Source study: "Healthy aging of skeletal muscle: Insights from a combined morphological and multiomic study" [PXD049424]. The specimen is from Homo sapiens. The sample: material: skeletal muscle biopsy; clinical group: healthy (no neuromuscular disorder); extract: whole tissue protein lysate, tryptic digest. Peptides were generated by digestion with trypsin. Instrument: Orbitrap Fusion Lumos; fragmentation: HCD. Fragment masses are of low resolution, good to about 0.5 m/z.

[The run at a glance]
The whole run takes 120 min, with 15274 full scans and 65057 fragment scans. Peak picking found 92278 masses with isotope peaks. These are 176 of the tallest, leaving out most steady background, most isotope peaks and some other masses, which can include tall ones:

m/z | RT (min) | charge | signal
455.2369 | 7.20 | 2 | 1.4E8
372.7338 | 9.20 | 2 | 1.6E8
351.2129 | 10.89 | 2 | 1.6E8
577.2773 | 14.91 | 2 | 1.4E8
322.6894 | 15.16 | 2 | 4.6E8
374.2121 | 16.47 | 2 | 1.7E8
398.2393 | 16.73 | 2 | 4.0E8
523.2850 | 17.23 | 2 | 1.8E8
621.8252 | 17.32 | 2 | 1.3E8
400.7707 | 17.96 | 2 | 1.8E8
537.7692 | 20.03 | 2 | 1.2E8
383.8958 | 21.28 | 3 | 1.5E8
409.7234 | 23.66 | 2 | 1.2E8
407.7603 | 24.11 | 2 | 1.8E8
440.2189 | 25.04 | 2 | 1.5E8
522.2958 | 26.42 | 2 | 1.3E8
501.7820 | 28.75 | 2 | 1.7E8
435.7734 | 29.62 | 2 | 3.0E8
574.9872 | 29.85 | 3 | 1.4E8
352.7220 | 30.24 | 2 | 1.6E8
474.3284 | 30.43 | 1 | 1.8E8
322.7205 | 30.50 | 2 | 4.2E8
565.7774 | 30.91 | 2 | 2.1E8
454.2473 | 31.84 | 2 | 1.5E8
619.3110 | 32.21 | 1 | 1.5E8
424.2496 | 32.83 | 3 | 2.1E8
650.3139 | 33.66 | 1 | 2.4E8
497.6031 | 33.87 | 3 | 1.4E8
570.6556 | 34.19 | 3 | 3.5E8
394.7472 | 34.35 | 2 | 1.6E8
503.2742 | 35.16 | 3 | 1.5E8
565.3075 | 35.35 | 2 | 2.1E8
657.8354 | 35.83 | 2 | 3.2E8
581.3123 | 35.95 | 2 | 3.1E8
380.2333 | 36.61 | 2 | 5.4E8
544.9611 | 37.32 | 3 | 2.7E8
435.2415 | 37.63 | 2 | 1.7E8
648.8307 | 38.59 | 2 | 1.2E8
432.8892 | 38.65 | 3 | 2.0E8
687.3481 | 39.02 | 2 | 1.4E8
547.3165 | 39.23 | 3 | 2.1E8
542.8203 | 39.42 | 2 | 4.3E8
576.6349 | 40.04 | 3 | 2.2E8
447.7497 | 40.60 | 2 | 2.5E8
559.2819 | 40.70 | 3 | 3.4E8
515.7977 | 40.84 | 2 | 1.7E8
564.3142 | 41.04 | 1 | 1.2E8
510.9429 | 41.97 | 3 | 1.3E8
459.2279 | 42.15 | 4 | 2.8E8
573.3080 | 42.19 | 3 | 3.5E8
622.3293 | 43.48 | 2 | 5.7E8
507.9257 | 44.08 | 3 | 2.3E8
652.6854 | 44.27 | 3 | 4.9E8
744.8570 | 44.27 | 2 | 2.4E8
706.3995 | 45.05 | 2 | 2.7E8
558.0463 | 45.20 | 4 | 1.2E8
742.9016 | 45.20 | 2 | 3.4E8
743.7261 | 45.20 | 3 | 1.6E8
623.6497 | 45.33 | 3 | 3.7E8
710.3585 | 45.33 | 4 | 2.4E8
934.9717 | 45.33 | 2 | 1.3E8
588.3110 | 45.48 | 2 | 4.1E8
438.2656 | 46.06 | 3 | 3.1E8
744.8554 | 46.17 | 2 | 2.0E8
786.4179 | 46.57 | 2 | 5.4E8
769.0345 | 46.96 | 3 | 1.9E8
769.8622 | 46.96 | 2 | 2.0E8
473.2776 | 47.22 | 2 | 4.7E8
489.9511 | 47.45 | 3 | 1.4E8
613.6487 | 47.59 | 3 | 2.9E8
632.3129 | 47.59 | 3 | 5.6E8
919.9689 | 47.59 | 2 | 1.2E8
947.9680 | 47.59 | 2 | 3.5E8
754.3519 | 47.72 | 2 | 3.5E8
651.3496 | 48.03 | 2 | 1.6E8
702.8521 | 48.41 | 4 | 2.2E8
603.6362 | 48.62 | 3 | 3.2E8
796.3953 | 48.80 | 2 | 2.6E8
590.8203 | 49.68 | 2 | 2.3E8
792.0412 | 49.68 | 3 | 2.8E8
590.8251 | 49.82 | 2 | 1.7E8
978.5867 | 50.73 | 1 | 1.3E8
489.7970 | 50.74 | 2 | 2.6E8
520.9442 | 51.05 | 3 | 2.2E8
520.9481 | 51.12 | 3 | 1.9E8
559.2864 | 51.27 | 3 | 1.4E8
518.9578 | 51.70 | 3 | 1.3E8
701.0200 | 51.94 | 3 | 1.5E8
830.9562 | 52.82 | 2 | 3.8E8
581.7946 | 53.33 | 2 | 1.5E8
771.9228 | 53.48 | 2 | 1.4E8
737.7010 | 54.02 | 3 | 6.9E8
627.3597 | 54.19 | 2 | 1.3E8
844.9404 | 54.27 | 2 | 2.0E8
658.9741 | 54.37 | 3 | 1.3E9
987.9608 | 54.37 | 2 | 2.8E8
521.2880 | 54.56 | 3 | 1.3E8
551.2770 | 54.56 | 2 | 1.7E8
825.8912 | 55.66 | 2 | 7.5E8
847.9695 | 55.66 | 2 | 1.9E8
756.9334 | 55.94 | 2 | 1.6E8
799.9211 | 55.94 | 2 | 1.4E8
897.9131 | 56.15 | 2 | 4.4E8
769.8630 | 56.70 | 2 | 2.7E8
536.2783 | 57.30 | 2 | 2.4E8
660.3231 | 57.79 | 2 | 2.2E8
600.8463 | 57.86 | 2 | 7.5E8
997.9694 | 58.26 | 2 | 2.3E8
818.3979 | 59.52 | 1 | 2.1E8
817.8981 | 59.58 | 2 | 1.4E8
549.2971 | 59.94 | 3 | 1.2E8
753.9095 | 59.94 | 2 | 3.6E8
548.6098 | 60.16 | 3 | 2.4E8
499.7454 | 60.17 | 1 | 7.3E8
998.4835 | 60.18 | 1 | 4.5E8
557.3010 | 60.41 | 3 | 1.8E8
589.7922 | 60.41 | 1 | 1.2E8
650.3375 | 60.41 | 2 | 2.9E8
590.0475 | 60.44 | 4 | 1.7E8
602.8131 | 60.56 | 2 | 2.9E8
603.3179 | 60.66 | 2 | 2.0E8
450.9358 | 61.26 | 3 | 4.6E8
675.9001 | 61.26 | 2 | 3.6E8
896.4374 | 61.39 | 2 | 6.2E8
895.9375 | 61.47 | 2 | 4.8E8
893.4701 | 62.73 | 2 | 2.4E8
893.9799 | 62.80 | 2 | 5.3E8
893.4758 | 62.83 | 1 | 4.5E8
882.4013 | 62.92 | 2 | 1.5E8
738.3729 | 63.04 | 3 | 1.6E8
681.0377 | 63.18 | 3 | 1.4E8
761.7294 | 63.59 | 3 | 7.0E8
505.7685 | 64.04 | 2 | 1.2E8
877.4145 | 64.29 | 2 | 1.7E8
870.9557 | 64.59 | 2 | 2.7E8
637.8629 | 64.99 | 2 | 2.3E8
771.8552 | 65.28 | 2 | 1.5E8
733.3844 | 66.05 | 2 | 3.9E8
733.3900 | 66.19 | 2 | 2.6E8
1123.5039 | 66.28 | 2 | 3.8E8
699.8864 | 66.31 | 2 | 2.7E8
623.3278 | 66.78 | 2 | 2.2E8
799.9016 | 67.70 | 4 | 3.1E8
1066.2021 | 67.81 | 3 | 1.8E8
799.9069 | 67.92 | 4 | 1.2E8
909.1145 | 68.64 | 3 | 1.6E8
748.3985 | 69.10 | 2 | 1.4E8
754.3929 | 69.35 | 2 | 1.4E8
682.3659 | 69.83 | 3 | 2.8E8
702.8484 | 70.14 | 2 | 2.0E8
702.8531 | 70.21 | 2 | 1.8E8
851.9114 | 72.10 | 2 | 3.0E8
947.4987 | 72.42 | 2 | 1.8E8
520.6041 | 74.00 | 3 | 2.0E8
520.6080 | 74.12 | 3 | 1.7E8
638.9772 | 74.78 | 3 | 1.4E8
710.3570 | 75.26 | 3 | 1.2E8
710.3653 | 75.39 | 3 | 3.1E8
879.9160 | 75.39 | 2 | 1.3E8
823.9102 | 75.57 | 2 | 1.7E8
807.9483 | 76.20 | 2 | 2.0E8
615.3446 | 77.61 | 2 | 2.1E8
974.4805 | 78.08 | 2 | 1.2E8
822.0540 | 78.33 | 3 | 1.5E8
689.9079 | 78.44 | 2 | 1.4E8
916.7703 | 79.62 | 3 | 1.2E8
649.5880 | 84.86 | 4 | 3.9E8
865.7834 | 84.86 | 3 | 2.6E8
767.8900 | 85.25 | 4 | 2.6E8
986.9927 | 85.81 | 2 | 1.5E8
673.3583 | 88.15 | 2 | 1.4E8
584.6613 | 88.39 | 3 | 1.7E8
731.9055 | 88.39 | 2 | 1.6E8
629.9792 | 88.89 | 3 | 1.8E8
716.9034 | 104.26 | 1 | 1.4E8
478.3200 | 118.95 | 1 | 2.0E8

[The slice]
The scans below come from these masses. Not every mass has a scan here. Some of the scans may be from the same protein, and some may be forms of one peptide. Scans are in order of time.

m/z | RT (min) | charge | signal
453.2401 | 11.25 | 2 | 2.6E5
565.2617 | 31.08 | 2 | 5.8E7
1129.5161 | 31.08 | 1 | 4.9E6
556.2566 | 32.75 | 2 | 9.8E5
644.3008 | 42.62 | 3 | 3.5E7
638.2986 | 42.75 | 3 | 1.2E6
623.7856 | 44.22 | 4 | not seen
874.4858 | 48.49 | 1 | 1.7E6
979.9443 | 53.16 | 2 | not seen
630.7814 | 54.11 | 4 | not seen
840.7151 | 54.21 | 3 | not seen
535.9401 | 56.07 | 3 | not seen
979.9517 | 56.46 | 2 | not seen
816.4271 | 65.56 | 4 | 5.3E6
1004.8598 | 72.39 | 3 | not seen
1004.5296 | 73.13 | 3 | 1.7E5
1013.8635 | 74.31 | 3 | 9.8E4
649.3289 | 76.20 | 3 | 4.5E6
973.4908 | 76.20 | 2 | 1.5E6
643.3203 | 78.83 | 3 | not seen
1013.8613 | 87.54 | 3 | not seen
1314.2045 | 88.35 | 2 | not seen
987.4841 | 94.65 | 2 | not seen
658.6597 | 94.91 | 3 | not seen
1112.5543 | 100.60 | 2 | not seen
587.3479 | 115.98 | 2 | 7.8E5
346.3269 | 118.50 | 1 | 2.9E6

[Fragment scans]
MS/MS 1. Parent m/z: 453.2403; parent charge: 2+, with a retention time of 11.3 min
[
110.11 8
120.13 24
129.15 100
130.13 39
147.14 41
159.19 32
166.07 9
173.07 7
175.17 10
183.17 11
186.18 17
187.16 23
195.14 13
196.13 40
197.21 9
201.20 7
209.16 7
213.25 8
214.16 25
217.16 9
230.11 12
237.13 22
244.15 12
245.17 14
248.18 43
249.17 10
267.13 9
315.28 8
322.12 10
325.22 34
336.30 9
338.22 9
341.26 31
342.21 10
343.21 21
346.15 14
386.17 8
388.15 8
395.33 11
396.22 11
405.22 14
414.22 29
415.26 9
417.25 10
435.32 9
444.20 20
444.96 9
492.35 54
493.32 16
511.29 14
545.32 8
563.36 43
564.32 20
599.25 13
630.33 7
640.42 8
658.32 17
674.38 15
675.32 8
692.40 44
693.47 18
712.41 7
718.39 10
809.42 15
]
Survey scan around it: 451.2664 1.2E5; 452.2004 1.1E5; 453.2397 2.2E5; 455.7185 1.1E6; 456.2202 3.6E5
Peak annotations:
147.14  y1
248.18  y2
395.33  y3
492.35  y4
563.36  y5
692.40  y6
214.16  b2
343.21  b3
414.22  b4
511.29  b5
658.32  b6
129.15  y1-18
545.32  y5-18
674.38  y6-18
196.13  b2-18
325.22  b3-18
396.22  b4-18
640.42  b6-18
186.18  a2
315.28  a3
386.17  a4
630.33  a6
444.20  precursor-18^2
120.13  F immonium
415.26  b4 iso1
564.32  y5 iso1
693.47  y6 iso1
Likeliest peptide: [+27.9949]-GKEAPFTK - 0.90

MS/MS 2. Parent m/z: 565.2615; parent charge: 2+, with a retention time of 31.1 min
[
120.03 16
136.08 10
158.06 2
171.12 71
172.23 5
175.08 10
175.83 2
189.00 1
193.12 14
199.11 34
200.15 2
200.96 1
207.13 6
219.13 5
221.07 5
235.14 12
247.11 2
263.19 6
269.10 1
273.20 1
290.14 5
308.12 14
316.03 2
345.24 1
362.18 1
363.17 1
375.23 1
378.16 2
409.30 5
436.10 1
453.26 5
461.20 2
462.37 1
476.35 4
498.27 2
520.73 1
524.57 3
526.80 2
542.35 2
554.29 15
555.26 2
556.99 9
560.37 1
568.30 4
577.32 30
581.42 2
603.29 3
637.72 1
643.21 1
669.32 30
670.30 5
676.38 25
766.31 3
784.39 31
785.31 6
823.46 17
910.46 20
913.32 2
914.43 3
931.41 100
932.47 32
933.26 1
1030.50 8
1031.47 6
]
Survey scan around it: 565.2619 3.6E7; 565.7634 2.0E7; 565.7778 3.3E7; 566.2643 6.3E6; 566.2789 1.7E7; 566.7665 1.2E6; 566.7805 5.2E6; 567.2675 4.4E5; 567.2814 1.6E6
Peak annotations:
175.08  y1
290.14  y2
453.26  y3
554.29  y4
669.32  y5
784.39  y6
931.41  y7
1030.50  y8
199.11  b2
766.31  y6-18
914.43  y7-17
171.12  a2
120.03  F immonium
136.08  Y immonium
555.26  y4 iso1
670.30  y5 iso1
785.31  y6 iso1
932.47  y7 iso1
1031.47  y8 iso1
Likeliest peptide: VVFDDTYDR - 0.99

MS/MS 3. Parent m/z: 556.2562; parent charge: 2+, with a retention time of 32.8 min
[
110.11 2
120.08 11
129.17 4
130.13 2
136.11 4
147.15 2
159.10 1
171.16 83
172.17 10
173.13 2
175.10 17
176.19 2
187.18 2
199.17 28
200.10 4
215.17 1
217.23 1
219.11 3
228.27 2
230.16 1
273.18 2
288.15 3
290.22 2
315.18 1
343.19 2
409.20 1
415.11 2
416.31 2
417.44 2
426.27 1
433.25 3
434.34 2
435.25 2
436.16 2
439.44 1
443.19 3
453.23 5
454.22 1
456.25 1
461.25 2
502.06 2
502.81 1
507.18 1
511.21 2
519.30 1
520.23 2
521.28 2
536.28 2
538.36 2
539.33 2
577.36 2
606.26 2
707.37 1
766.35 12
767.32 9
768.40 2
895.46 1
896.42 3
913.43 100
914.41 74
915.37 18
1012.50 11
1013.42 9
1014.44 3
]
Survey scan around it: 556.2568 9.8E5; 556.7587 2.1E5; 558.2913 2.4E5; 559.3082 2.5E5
Relative to scan 2, this peptide measures about 18.01 Da lighter. The peaks in common include that scan's b2, y1, y2 and y3. Shifted by that mass: scan 2's y6 to 766.35, y7 to 913.43, y8 to 1012.50.
Peak annotations:
175.10  y1
290.22  y2
453.23  y3
766.35  y6
913.43  y7
1012.50  y8
199.17  b2
273.18  y2-17
896.42  y7-17
443.19  b4-18
171.16  a2
433.25  a4
120.08  F immonium
136.11  Y immonium
454.22  y3 iso1
914.41  y7 iso1
Likeliest peptide: VVFDDT[-18.0106]YDR - 0.70; or VVFDD[-18.0106]TYDR - 0.10; or VVFD[-18.0106]DTYDR - 0.10
Localization is not certain.

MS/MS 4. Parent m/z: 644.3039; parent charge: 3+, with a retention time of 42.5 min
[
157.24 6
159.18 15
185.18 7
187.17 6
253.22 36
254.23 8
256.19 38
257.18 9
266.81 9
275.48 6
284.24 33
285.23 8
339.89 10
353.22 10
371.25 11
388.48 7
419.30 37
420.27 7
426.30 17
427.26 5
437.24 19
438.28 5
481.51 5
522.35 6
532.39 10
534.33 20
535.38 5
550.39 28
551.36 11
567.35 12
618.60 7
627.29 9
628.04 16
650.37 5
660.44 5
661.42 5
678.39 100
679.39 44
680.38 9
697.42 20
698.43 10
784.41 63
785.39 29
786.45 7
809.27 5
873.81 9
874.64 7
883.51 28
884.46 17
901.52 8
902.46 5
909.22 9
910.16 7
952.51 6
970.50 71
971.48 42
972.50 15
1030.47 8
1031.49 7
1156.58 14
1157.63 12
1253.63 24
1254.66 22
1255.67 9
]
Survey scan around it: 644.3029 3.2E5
Peak annotations:
419.30  y5
534.33  y6
697.42  y7
784.41  y8
883.51  y9
970.50  y10
1156.58  y11
1253.63  y12
627.29  y12^2
253.22  b2
437.24  b4
550.39  b5
678.39  b6
339.89  b6^2
388.48  b7^2
481.51  b8^2
952.51  y10-18
532.39  b5-18
660.44  b6-18
522.35  a5
650.37  a6
159.18  W immonium
420.27  y5 iso1
438.28  b4 iso1
535.38  y6 iso1
551.36  b5 iso1
679.39  b6 iso1
698.43  y7 iso1
884.46  y9 iso1
971.48  y10 iso1
1157.63  y11 iso1
1254.66  y12 iso1
Likeliest peptide: HDPSLQPWSVSYDGGSAK - 0.99

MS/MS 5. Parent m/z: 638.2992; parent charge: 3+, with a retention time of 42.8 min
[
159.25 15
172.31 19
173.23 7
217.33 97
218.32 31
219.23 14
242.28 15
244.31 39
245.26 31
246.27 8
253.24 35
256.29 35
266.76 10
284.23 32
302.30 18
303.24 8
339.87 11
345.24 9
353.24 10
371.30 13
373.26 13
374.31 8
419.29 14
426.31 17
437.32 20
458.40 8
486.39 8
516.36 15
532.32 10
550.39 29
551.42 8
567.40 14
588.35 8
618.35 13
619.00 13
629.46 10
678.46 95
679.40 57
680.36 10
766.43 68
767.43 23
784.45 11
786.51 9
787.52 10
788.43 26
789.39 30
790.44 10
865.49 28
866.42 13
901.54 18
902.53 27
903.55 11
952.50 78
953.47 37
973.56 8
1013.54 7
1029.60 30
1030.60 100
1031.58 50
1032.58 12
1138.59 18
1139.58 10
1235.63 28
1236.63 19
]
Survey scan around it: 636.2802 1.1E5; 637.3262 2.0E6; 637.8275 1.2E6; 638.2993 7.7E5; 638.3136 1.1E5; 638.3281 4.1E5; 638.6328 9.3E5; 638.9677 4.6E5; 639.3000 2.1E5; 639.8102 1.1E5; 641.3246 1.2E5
Against scan 4, this peptide measures about 18.01 Da lighter. Shared peaks include scan 4's b2, b4, b5, b6, b6^2 and y5. Moved by the same mass: scan 4's y6 to 516.36, y7 to 679.40, y8 to 766.43, y9 to 865.49, y10 to 952.50.
Peak annotations:
419.29  y5
516.36  y6
679.40  y7
766.43  y8
865.49  y9
952.50  y10
1138.59  y11
1235.63  y12
253.24  b2
437.32  b4
550.39  b5
678.46  b6
339.87  b6^2
345.24  y4-17
532.32  b5-18
1030.60  b9-18
159.25  W immonium
551.42  b5 iso1
680.36  y7 iso1
767.43  y8 iso1
866.42  y9 iso1
953.47  y10 iso1
1031.58  b9-18 iso1
1139.58  y11 iso1
1236.63  y12 iso1
Likeliest peptide: HDPSLQPWSVSYD[-18.0106]GGSAK - 0.85; or other - 0.15

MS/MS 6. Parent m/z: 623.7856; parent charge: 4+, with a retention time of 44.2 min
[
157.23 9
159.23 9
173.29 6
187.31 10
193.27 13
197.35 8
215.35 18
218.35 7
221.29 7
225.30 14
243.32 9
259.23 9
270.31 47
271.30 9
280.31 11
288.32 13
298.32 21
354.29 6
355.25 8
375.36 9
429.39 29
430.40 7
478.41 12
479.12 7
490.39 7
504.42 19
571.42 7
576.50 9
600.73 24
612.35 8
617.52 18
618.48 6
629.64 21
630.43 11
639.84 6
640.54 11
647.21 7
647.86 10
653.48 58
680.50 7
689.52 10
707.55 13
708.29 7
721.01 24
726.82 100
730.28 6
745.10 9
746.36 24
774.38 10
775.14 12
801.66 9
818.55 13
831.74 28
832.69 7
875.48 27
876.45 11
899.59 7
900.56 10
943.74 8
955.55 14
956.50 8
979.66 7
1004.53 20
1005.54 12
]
Peak annotations:
218.35  y2
429.39  y4
215.35  y4^2
576.50  y5
689.52  y6
818.55  y7
955.55  y8
478.41  y8^2
571.42  y9^2
774.38  y13^2
831.74  y14^2
600.73  y15^3
943.74  y16^2
629.64  y16^3
707.55  y18^3
726.82  y19^3
355.25  b3-18
288.32  a2
159.23  W immonium
430.40  y4 iso1
956.50  y8 iso1
Likeliest peptide: EWGYASHNGPDHWHELFPNAK - 0.99

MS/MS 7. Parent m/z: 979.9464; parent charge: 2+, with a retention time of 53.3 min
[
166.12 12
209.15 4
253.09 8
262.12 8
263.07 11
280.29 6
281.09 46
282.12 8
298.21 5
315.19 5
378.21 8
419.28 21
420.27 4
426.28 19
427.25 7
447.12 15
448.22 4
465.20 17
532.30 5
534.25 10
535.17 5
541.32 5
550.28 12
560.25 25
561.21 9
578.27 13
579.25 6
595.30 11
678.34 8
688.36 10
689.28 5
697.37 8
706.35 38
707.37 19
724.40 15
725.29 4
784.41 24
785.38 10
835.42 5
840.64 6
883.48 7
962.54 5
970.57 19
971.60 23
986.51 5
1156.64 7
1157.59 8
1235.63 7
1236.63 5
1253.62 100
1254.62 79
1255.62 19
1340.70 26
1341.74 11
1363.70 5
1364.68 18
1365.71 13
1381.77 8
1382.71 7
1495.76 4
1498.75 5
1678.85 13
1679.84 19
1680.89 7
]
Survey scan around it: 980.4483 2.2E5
Against scan 4, this peptide measures about 27.99 Da heavier. The peaks in common include scan 4's y5, y6, y7, y8, y9, y10, y11 and y12. Moved by the same mass: that scan's b2 to 281.09, b4 to 465.20, b5 to 578.27, b6 to 706.35.
Peak annotations:
419.28  y5
534.25  y6
697.37  y7
784.41  y8
883.48  y9
970.57  y10
1156.64  y11
1253.62  y12
1381.77  y13
1678.85  y16
166.12  b1
281.09  b2
378.21  b3
465.20  b4
578.27  b5
706.35  b6
1235.63  y12-18
1363.70  y13-18
1364.68  y13-17
263.07  b2-18
447.12  b4-18
560.25  b5-18
688.36  b6-18
1157.59  b10-18
253.09  a2
550.28  a5
678.34  a6
420.27  y5 iso1
561.21  b5-18 iso1
579.25  b5 iso1
707.37  b6 iso1
1254.62  y12 iso1
1365.71  y13-17 iso1
1382.71  y13 iso1
Likeliest peptide: [+27.9949]-HDPSLQPWSVSYDGGSAK - 0.90

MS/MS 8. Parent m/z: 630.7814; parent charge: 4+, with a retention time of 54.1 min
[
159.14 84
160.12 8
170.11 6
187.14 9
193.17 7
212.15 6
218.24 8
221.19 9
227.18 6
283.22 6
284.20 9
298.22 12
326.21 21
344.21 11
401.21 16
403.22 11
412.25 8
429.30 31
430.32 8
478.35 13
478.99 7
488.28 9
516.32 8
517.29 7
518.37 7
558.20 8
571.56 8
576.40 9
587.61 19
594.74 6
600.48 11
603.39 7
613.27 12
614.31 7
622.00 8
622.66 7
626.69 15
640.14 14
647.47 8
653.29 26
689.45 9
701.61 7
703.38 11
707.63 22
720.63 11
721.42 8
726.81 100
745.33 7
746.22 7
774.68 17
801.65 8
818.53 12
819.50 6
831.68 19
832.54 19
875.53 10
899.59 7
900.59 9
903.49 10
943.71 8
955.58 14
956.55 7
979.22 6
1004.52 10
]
Against scan 6, this peptide measures about 27.98 Da heavier. Recurring here: that scan's y8, y9^2, y13^2, y14^2, y15^3, y16^2, y18^3 and y19^3.
Peak annotations:
218.24  y2
429.30  y4
576.40  y5
689.45  y6
818.53  y7
955.58  y8
571.56  y9^2
640.14  y10^2
746.22  y12^2
774.68  y13^2
831.68  y14^2
600.48  y15^3
943.71  y16^2
979.22  y17^2
653.29  y17^3
707.63  y18^3
726.81  y19^3
344.21  b2
401.21  b3
622.00  b11^2
412.25  y4-17
326.21  b2-18
478.35  y8^2 or b8-18^2
626.69  precursor-18^4
159.14  W immonium
819.50  y7 iso1
956.55  y8 iso1
Likeliest peptide: [+27.9949]-EWGYASHNGPDHWHELFPNAK - 0.85; or other - 0.15

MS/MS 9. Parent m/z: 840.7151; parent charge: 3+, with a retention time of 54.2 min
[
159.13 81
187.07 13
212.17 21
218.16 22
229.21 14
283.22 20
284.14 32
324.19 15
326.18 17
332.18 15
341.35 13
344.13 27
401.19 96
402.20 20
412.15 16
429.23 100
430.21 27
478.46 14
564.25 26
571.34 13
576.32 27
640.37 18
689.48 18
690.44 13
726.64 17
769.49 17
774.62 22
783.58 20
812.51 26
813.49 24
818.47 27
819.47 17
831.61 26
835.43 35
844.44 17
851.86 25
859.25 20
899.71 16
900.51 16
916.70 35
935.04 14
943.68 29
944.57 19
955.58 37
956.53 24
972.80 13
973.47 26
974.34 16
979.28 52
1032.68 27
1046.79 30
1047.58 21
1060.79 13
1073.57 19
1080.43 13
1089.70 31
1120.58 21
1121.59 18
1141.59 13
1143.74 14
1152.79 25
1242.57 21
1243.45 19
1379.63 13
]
Same neutral mass as scan 8, in a different charge state and at about the same time. Shared peaks include scan 8's y6, y7, y8, y9^2, y14^2, y16^2, y17^2 and y19^3.
Peak annotations:
218.16  y2
332.18  y3
429.23  y4
576.32  y5
689.48  y6
818.47  y7
955.58  y8
1141.59  y9
571.34  y9^2
831.61  y14^2
943.68  y16^2
979.28  y17^2
1060.79  y18^2
726.64  y19^3
344.13  b2
401.19  b3
564.25  b4
859.25  b7
1242.57  b11
1379.63  b12
783.58  b13^2
851.86  b14^2
916.70  b15^2
972.80  b16^2
1046.79  b17^2
326.18  b2-18
478.46  y8^2 or b8-18^2
774.62  y13^2 or b13-18^2
159.13  W immonium
402.20  b3 iso1
819.47  y7 iso1
956.53  y8 iso1
1243.45  b11 iso1
Likeliest peptide: [+27.9949]-EWGYASHNGPDHWHELFPNAK - 0.90

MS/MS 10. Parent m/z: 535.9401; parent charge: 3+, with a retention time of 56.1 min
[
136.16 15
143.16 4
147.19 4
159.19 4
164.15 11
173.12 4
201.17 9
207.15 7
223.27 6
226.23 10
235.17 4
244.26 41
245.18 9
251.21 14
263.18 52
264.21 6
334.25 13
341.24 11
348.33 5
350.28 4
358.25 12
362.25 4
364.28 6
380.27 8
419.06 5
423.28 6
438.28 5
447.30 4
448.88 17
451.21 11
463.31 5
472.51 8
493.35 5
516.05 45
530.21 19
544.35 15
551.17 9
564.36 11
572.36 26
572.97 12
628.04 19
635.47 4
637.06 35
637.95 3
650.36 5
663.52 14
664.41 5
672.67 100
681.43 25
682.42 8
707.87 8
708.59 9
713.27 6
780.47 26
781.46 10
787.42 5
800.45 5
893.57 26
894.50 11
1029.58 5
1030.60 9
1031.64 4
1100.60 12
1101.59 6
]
Peak annotations:
147.19  y1
244.26  y2
358.25  y3
544.35  y4
681.43  y5
780.47  y6
893.57  y7
447.30  y7^2
1030.60  y8
516.05  y8^2
572.36  y9^2
637.06  y10^2
672.67  y11^2
707.87  y12^2
472.51  y12^3
263.18  b2
334.25  b3
713.27  b6
226.23  y2-18
628.04  y10-18^2
348.33  b6-18^2
164.15  a1
235.17  a2
341.24  y3-17 or y5^2
663.52  y11-18^2 or y5-18
530.21  precursor-18^3
136.16  Y immonium
159.19  W immonium
682.42  y5 iso1
781.46  y6 iso1
894.50  y7 iso1
1031.64  y8 iso1
Likeliest peptide: [+27.9949]-YAAELHLVHWNPK - 0.85; or other - 0.15

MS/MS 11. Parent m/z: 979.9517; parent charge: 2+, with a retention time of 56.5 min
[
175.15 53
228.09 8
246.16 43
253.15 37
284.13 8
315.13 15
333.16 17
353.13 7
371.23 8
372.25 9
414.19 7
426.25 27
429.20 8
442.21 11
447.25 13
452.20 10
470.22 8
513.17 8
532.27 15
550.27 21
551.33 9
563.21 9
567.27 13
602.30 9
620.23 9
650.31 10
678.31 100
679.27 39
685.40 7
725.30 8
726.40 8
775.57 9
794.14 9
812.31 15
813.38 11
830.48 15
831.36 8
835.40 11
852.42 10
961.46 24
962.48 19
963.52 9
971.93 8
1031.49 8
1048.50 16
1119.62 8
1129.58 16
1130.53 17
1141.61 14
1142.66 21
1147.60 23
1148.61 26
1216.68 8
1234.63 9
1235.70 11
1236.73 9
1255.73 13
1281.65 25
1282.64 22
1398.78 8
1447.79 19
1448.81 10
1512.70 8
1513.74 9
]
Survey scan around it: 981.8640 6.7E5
Peak annotations: none
Likeliest peptide: no confident match

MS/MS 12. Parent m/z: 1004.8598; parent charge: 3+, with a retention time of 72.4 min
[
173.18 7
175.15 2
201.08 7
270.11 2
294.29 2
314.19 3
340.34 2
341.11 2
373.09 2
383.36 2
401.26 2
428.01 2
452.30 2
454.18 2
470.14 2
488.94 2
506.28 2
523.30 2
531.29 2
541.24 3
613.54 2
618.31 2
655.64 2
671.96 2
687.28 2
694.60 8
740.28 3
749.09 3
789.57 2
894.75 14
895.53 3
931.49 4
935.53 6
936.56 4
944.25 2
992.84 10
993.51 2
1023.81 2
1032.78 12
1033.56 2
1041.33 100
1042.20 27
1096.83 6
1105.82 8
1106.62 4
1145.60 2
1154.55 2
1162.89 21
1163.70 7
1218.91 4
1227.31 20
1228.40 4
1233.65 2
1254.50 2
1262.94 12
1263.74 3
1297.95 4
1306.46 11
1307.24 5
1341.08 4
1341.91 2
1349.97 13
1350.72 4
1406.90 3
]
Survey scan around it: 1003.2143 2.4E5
Peak annotations:
613.54  y5
935.53  y8
992.84  y17^2
1041.33  y18^2
1105.82  y19^2
1162.89  y20^2
1227.31  y21^2
1262.94  y22^2
1349.97  y24^2
1406.90  y25^2
201.08  b2
314.19  b3
401.26  b4
931.49  b9
1032.78  y18-18^2
383.36  b4-18
541.24  b6-18
173.18  a2
531.29  a6
894.75  y15^2 or y24-18^3
936.56  y8 iso1
Likeliest peptide: SLLSSAENEPPVPLVSN[+0.9840]WRPPQPINNR - 0.35; or SLLSSAENEPPVPLVSNWRPPQPINNR isolated at M+1 - 0.20; or SLLSSAENEPPVPLVSNWRPPQ[+0.9840]PINNR - 0.20; or SLLSSAENEPPVPLVSNWRPPQPINN[+0.9840]R - 0.05; or other - 0.20

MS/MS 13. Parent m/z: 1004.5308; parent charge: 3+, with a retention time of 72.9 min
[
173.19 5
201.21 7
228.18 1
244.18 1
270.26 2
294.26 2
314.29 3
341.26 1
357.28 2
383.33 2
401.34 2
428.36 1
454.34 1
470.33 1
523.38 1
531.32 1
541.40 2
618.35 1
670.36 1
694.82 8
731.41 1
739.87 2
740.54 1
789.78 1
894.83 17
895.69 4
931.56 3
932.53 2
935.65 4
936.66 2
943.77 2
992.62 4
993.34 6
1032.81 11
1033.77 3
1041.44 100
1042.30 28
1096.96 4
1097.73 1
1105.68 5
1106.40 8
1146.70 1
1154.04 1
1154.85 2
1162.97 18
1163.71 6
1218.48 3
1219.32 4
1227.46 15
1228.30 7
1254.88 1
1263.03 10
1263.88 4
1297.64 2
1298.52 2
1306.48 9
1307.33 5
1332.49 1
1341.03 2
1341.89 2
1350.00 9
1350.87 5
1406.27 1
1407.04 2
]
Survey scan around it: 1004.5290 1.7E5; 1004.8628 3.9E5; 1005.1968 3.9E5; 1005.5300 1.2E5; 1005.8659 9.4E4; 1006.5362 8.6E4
Peak annotations:
739.87  y12^2
894.83  y15^2
992.62  y17^2
1041.44  y18^2
1105.68  y19^2
1162.97  y20^2
1227.46  y21^2
1263.03  y22^2
1306.48  y23^2
1350.00  y24^2
201.21  b2
314.29  b3
931.56  b9
173.19  a2
932.53  b9 iso1
Likeliest peptide: SLLSSAENEPPVPLVSNWRPPQPINNR - 0.99

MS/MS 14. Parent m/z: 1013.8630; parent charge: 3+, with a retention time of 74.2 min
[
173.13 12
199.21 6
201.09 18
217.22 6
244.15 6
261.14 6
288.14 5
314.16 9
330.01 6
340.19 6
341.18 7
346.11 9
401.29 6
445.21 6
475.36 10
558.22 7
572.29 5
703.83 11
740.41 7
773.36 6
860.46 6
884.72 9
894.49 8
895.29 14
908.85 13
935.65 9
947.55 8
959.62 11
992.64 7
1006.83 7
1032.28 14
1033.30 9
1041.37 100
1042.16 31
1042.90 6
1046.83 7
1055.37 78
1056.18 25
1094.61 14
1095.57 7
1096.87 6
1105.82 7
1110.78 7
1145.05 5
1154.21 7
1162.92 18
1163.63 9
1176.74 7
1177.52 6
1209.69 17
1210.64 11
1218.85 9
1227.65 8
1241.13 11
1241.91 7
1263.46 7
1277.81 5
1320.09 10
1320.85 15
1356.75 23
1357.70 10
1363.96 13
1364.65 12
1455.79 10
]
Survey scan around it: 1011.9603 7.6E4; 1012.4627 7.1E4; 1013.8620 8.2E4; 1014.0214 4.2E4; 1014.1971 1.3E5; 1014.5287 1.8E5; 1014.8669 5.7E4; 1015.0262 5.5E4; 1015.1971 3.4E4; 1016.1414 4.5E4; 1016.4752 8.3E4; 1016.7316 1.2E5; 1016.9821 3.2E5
Peak annotations: none
Likeliest peptide: none found

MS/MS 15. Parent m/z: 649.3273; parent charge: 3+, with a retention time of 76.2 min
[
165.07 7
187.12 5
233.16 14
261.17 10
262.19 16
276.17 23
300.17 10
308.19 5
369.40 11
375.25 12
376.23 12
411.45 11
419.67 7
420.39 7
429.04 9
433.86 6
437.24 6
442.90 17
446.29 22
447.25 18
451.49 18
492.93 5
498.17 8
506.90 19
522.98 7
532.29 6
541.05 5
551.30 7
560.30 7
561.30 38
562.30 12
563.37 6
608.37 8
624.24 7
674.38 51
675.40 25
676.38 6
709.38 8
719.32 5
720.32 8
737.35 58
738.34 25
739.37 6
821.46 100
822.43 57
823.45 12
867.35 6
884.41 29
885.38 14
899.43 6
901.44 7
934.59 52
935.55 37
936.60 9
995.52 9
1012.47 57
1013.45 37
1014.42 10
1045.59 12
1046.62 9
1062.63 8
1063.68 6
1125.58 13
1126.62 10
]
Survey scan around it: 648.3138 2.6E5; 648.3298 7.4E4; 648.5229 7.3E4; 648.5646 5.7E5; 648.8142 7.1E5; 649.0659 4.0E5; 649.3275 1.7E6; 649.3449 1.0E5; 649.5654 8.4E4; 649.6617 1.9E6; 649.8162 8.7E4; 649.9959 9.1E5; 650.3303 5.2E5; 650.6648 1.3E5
Peak annotations:
262.19  y2
375.25  y3
446.29  y4
561.30  y5
674.38  y6
821.46  y7
411.45  y7^2
934.59  y8
1062.63  y9
532.29  y9^2
308.19  b3
437.24  b4
551.30  b5
276.17  b5^2
608.37  b6
737.35  b7
369.40  b7^2
884.41  b8
442.90  b8^2
1012.47  b9
506.90  b9^2
1125.58  b10
1045.59  y9-17
522.98  y9-18^2
719.32  b7-18
720.32  b7-17
867.35  b8-17
433.86  b8-18^2
709.38  a7
562.30  y5 iso1
675.40  y6 iso1
738.34  b7 iso1
822.43  y7 iso1
885.38  b8 iso1
935.55  y8 iso1
1013.45  b9 iso1
1046.62  y9-17 iso1
1063.68  y9 iso1
1126.62  b10 iso1
Likeliest peptide: IGHENGEFQIFLDALDK - 0.99

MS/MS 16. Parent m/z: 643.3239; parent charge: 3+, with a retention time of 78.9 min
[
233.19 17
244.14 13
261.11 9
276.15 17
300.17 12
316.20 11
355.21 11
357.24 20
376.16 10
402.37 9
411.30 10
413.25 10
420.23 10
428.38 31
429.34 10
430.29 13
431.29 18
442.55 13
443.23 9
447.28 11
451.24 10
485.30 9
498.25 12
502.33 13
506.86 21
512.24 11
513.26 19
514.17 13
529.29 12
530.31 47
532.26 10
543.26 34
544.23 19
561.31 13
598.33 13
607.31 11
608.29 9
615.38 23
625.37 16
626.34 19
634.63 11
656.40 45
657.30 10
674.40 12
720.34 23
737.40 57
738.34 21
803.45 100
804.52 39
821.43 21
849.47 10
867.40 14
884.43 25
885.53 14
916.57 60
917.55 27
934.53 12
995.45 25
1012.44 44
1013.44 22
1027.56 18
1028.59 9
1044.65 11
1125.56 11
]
Peak annotations: none
Likeliest peptide: not identified

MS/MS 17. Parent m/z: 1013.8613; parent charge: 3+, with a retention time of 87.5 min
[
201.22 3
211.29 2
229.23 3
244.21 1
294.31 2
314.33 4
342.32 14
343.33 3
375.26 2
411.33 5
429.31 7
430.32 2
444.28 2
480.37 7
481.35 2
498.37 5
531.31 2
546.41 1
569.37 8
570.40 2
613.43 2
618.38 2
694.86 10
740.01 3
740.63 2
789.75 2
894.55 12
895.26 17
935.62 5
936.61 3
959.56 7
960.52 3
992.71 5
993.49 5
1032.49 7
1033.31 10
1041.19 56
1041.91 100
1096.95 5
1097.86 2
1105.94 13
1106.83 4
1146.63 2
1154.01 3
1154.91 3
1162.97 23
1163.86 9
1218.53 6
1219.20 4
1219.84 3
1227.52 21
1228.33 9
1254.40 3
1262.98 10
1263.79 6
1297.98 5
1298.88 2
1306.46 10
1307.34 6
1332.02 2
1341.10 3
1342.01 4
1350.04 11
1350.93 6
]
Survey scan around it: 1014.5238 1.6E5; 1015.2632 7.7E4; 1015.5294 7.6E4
Relative to scan 13, this peptide measures about 27.99 Da heavier. Shared peaks include scan 13's y15^2, y17^2, y18^2, y19^2, y20^2, y21^2, y23^2 and y24^2. Shifted by that mass: that scan's b2 to 229.23, b3 to 342.32, b9 to 959.56.
Peak annotations:
613.43  y5
935.62  y8
740.01  y12^2
894.55  y15^2
992.71  y17^2
1041.19  y18^2
694.86  y18^3
1105.94  y19^2
1162.97  y20^2
1227.52  y21^2
1306.46  y23^2
1350.04  y24^2
229.23  b2
342.32  b3
429.31  b4
959.56  b9
411.33  b4-18
569.37  b6-18
201.22  a2
314.33  a3
1262.98  y22^2 or b23^2
430.32  b4 iso1
570.40  b6-18 iso1
936.61  y8 iso1
960.52  b9 iso1
Likeliest peptide: [+27.9949]-SLLSSAENEPPVPLVSNWRPPQPINNR - 0.80; or other - 0.20

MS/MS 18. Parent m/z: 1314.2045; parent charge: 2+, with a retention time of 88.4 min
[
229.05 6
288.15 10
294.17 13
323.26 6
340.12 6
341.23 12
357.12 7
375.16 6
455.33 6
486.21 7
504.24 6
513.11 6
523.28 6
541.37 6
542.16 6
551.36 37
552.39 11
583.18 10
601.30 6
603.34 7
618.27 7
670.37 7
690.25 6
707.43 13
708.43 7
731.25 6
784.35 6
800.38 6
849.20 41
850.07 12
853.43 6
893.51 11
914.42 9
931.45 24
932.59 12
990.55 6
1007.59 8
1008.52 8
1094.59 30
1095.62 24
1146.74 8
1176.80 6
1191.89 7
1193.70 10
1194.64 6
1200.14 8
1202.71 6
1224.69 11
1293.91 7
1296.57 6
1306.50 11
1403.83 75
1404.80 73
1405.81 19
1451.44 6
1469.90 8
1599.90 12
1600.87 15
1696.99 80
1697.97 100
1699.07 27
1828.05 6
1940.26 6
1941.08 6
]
Against scan 13, this peptide measures about 384.18 Da lighter. Recurring here: scan 13's b9. Shifted by that mass, divided by the ion's charge: scan 13's y17^2 to 800.38 (y14^2 here), y18^2 to 849.20 (y15^2 here).
Peak annotations:
229.05  y2
357.12  y3
551.36  y5
707.43  y6
893.51  y7
1007.59  y8
1094.59  y9
1193.70  y10
1403.83  y12
1599.90  y14
800.38  y14^2
1696.99  y15
849.20  y15^2
931.45  b9
1224.69  b12
1200.14  b22^2
340.12  y3-17
990.55  y8-17
541.37  b6-18
670.37  b7-18
784.35  b8-18
914.42  b9-17
552.39  y5 iso1
708.43  y6 iso1
932.59  b9 iso1
1095.62  y9 iso1
1194.64  y10 iso1
1404.80  y12 iso1
1697.97  y15 iso1
Likeliest peptide: SLLSSAENEPPVPLVSNWRPPQPI - 0.90

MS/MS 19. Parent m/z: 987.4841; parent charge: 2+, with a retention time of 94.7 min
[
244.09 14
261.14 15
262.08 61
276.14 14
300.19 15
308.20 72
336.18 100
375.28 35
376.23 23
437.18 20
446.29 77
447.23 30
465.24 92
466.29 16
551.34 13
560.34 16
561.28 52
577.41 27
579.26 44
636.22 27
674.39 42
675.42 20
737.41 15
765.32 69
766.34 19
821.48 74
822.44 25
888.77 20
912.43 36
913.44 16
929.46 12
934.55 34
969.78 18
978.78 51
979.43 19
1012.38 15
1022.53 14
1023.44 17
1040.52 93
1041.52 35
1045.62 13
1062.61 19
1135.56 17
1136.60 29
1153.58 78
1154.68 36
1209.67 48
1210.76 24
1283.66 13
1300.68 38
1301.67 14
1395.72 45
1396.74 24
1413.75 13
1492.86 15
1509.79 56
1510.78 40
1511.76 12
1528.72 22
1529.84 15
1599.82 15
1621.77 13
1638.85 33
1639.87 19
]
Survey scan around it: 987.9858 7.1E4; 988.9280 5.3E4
Against scan 15, the neutral mass is about 27.99 Da heavier. Recurring here: scan 15's y2, y3, y4, y5, y6, y7, y8 and y9. Moved by the same mass: scan 15's b3 to 336.18, b4 to 465.24, b5 to 579.26, b6 to 636.22, b7 to 765.32.
Peak annotations:
262.08  y2
375.28  y3
446.29  y4
561.28  y5
674.39  y6
821.48  y7
934.55  y8
1062.61  y9
1209.67  y10
1395.72  y12
1509.79  y13
1638.85  y14
888.77  y15^2
336.18  b3
465.24  b4
579.26  b5
636.22  b6
765.32  b7
912.43  b8
1040.52  b9
1153.58  b10
577.41  b10^2
1300.68  b11
1413.75  b12
1528.72  b13
1599.82  b14
244.09  y2-18
1045.62  y9-17
1492.86  y13-17
1621.77  y14-17
1022.53  b9-18
1023.44  b9-17
1135.56  b10-18
1136.60  b10-17
1283.66  b11-17
308.20  a3
437.18  a4
551.34  a5
737.41  a7
978.78  precursor-18^2
466.29  b4 iso1
675.42  y6 iso1
766.34  b7 iso1
822.44  y7 iso1
913.44  b8 iso1
1041.52  b9 iso1
1154.68  b10 iso1
1210.76  y10 iso1
1301.67  b11 iso1
1396.74  y12 iso1
1510.78  y13 iso1
1529.84  b13 iso1
1639.87  y14 iso1
Likeliest peptide: [+27.9949]-IGHENGEFQIFLDALDK - 0.85; or other - 0.15

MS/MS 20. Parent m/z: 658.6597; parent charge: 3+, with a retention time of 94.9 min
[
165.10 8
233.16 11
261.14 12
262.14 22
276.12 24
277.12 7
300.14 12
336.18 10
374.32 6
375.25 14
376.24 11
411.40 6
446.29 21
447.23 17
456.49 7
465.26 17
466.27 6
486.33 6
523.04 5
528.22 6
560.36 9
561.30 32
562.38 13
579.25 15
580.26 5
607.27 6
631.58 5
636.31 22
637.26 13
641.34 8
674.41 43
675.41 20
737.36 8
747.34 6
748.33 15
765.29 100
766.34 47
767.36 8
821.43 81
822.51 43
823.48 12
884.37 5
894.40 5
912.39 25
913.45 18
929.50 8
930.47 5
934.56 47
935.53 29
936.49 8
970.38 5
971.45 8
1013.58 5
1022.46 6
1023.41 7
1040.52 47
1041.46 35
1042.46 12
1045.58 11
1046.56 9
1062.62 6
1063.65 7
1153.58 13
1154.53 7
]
The same neutral mass as scan 19, in a different charge state and at about the same time. Recurring here: scan 19's y2, y3, y4, y5, y6, y7, y8 and y9.
Peak annotations:
262.14  y2
375.25  y3
446.29  y4
561.30  y5
674.41  y6
821.43  y7
411.40  y7^2
934.56  y8
1062.62  y9
336.18  b3
465.26  b4
233.16  b4^2
579.25  b5
636.31  b6
912.39  b8
1040.52  b9
1153.58  b10
1045.58  y9-17
747.34  b7-18
748.33  b7-17
894.40  b8-18
1022.46  b9-18
1023.41  b9-17
737.36  a7
765.29  b7 or b13^2
466.27  b4 iso1
562.38  y5 iso1
580.26  b5 iso1
675.41  y6 iso1
822.51  y7 iso1
913.45  b8 iso1
935.53  y8 iso1
1041.46  b9 iso1
1154.53  b10 iso1
Likeliest peptide: [+27.9949]-IGHENGEFQIFLDALDK - 0.80; or other - 0.20

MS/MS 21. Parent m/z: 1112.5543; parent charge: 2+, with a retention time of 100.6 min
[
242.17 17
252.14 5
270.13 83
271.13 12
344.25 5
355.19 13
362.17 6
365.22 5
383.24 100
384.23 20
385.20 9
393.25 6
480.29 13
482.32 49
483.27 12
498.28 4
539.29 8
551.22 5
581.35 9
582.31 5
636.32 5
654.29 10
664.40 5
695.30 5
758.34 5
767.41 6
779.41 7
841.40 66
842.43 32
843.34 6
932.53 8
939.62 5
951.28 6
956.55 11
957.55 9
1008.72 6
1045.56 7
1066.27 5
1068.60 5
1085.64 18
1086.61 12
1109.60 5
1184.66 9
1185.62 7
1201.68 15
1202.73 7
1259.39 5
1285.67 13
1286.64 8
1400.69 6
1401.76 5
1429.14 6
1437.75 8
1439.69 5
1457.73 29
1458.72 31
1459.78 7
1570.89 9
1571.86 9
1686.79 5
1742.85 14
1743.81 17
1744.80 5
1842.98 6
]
Peak annotations:
393.25  y3
480.29  y4
581.35  y5
841.40  y7
956.55  y8
1085.64  y9
1184.66  y10
1285.67  y11
1400.69  y12
1457.73  y13
1570.89  y14
1742.85  y16
270.13  b2
383.24  b3
482.32  b4
539.29  b5
654.29  b6
767.41  b7
939.62  b9
1744.80  b16
1068.60  y9-17
1439.69  y13-18
252.14  b2-18
365.22  b3-18
636.32  b6-18
242.17  a2
355.19  a3
384.23  b3 iso1
483.27  b4 iso1
842.43  y7 iso1
1086.61  y9 iso1
1185.62  y10 iso1
1286.64  y11 iso1
1401.76  y12 iso1
1458.72  y13 iso1
1571.86  y14 iso1
1743.81  y16 iso1
Likeliest peptide: [+27.9949]-QILVGDIGDTVEDPYTSFVK - 0.90

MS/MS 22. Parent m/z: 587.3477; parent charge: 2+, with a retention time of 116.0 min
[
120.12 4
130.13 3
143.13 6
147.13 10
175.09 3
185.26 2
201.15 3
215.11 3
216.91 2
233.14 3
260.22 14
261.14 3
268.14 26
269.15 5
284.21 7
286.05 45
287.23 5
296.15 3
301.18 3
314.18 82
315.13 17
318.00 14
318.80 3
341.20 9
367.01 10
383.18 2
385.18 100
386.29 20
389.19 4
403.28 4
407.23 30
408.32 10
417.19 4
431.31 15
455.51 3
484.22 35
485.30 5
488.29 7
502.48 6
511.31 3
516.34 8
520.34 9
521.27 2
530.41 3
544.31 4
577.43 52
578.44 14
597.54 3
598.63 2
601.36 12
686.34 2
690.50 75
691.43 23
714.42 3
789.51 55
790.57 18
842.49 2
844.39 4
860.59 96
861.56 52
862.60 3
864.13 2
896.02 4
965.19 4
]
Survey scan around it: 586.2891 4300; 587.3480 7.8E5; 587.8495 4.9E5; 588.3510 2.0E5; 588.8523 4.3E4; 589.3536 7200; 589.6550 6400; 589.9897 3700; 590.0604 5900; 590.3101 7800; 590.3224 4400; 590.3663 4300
Peak annotations:
147.13  y1
260.22  y2
407.23  y3
520.34  y4
577.43  y5
690.50  y6
789.51  y7
860.59  y8
516.34  y10^2
201.15  b2
314.18  b3
385.18  b4
484.22  b5
130.13  y1-17
389.19  y3-18
296.15  b3-18
286.05  a3
120.12  F immonium
386.29  b4 iso1
408.32  y3 iso1
485.30  b5 iso1
521.27  y4 iso1
691.43  y6 iso1
790.57  y7 iso1
861.56  y8 iso1
Likeliest peptide: [+27.9949]-DGIAVIGIFLK - 0.60; or [+27.9949]-DGLAVLGIFLK - 0.25
Mass alone cannot separate the I and L versions.

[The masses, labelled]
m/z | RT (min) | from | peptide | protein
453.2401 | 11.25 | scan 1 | [+27.9949]-GKEAPFTK | CA3
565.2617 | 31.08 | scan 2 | VVFDDTYDR | CA3
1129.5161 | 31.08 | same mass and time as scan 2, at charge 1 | VVFDDTYDR | CA3
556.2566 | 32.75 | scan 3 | VVFDDT[-18.0106]YDR (site uncertain) | CA3
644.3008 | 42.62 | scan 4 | HDPSLQPWSVSYDGGSAK | CA3
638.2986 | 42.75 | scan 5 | HDPSLQPWSVSYD[-18.0106]GGSAK | CA3
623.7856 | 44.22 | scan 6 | EWGYASHNGPDHWHELFPNAK | CA3
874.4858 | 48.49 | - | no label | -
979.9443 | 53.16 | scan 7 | [+27.9949]-HDPSLQPWSVSYDGGSAK | CA3
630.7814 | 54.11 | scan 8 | [+27.9949]-EWGYASHNGPDHWHELFPNAK | CA3
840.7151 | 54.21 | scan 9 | [+27.9949]-EWGYASHNGPDHWHELFPNAK | CA3
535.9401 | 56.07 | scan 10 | [+27.9949]-YAAELHLVHWNPK | CA3
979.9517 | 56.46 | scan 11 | no label | -
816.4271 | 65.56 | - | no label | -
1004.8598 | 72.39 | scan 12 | SLLSSAENEPPVPLVSN[+0.9840]WRPPQPINNR (modification uncertain) | CA3
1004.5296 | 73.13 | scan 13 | SLLSSAENEPPVPLVSNWRPPQPINNR | CA3
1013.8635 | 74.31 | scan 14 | no label | -
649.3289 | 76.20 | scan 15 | IGHENGEFQIFLDALDK | CA3
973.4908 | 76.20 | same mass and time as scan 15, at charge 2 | IGHENGEFQIFLDALDK | CA3
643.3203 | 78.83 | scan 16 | no label | -
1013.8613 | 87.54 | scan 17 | [+27.9949]-SLLSSAENEPPVPLVSNWRPPQPINNR (uncertain) | CA3, if the peptide is right
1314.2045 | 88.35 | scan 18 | SLLSSAENEPPVPLVSNWRPPQPI | CA3
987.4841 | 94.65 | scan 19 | [+27.9949]-IGHENGEFQIFLDALDK | CA3
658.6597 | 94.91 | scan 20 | [+27.9949]-IGHENGEFQIFLDALDK (uncertain) | CA3, if the peptide is right
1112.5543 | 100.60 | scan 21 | [+27.9949]-QILVGDIGDTVEDPYTSFVK | CFL2
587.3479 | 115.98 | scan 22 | [+27.9949]-DGIAVIGIFLK (I or L uncertain) | CA3 (or a close relative)
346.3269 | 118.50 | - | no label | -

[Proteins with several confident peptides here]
- Scans 1, 2, 3, 4, 5, 6, 7, 8, 9, 10, 12, 13, 15, 18, 19 and 22: 9 peptides of Carbonic anhydrase 3 (CA3, P07451). These scans cover residues 4-24, 40-57, 68-76, 114-126, 138-165, 170-177 and 227-253 of its 260 residues. 1 of the peptides could also come from a close relative. Scans 17 and 20 may belong here too.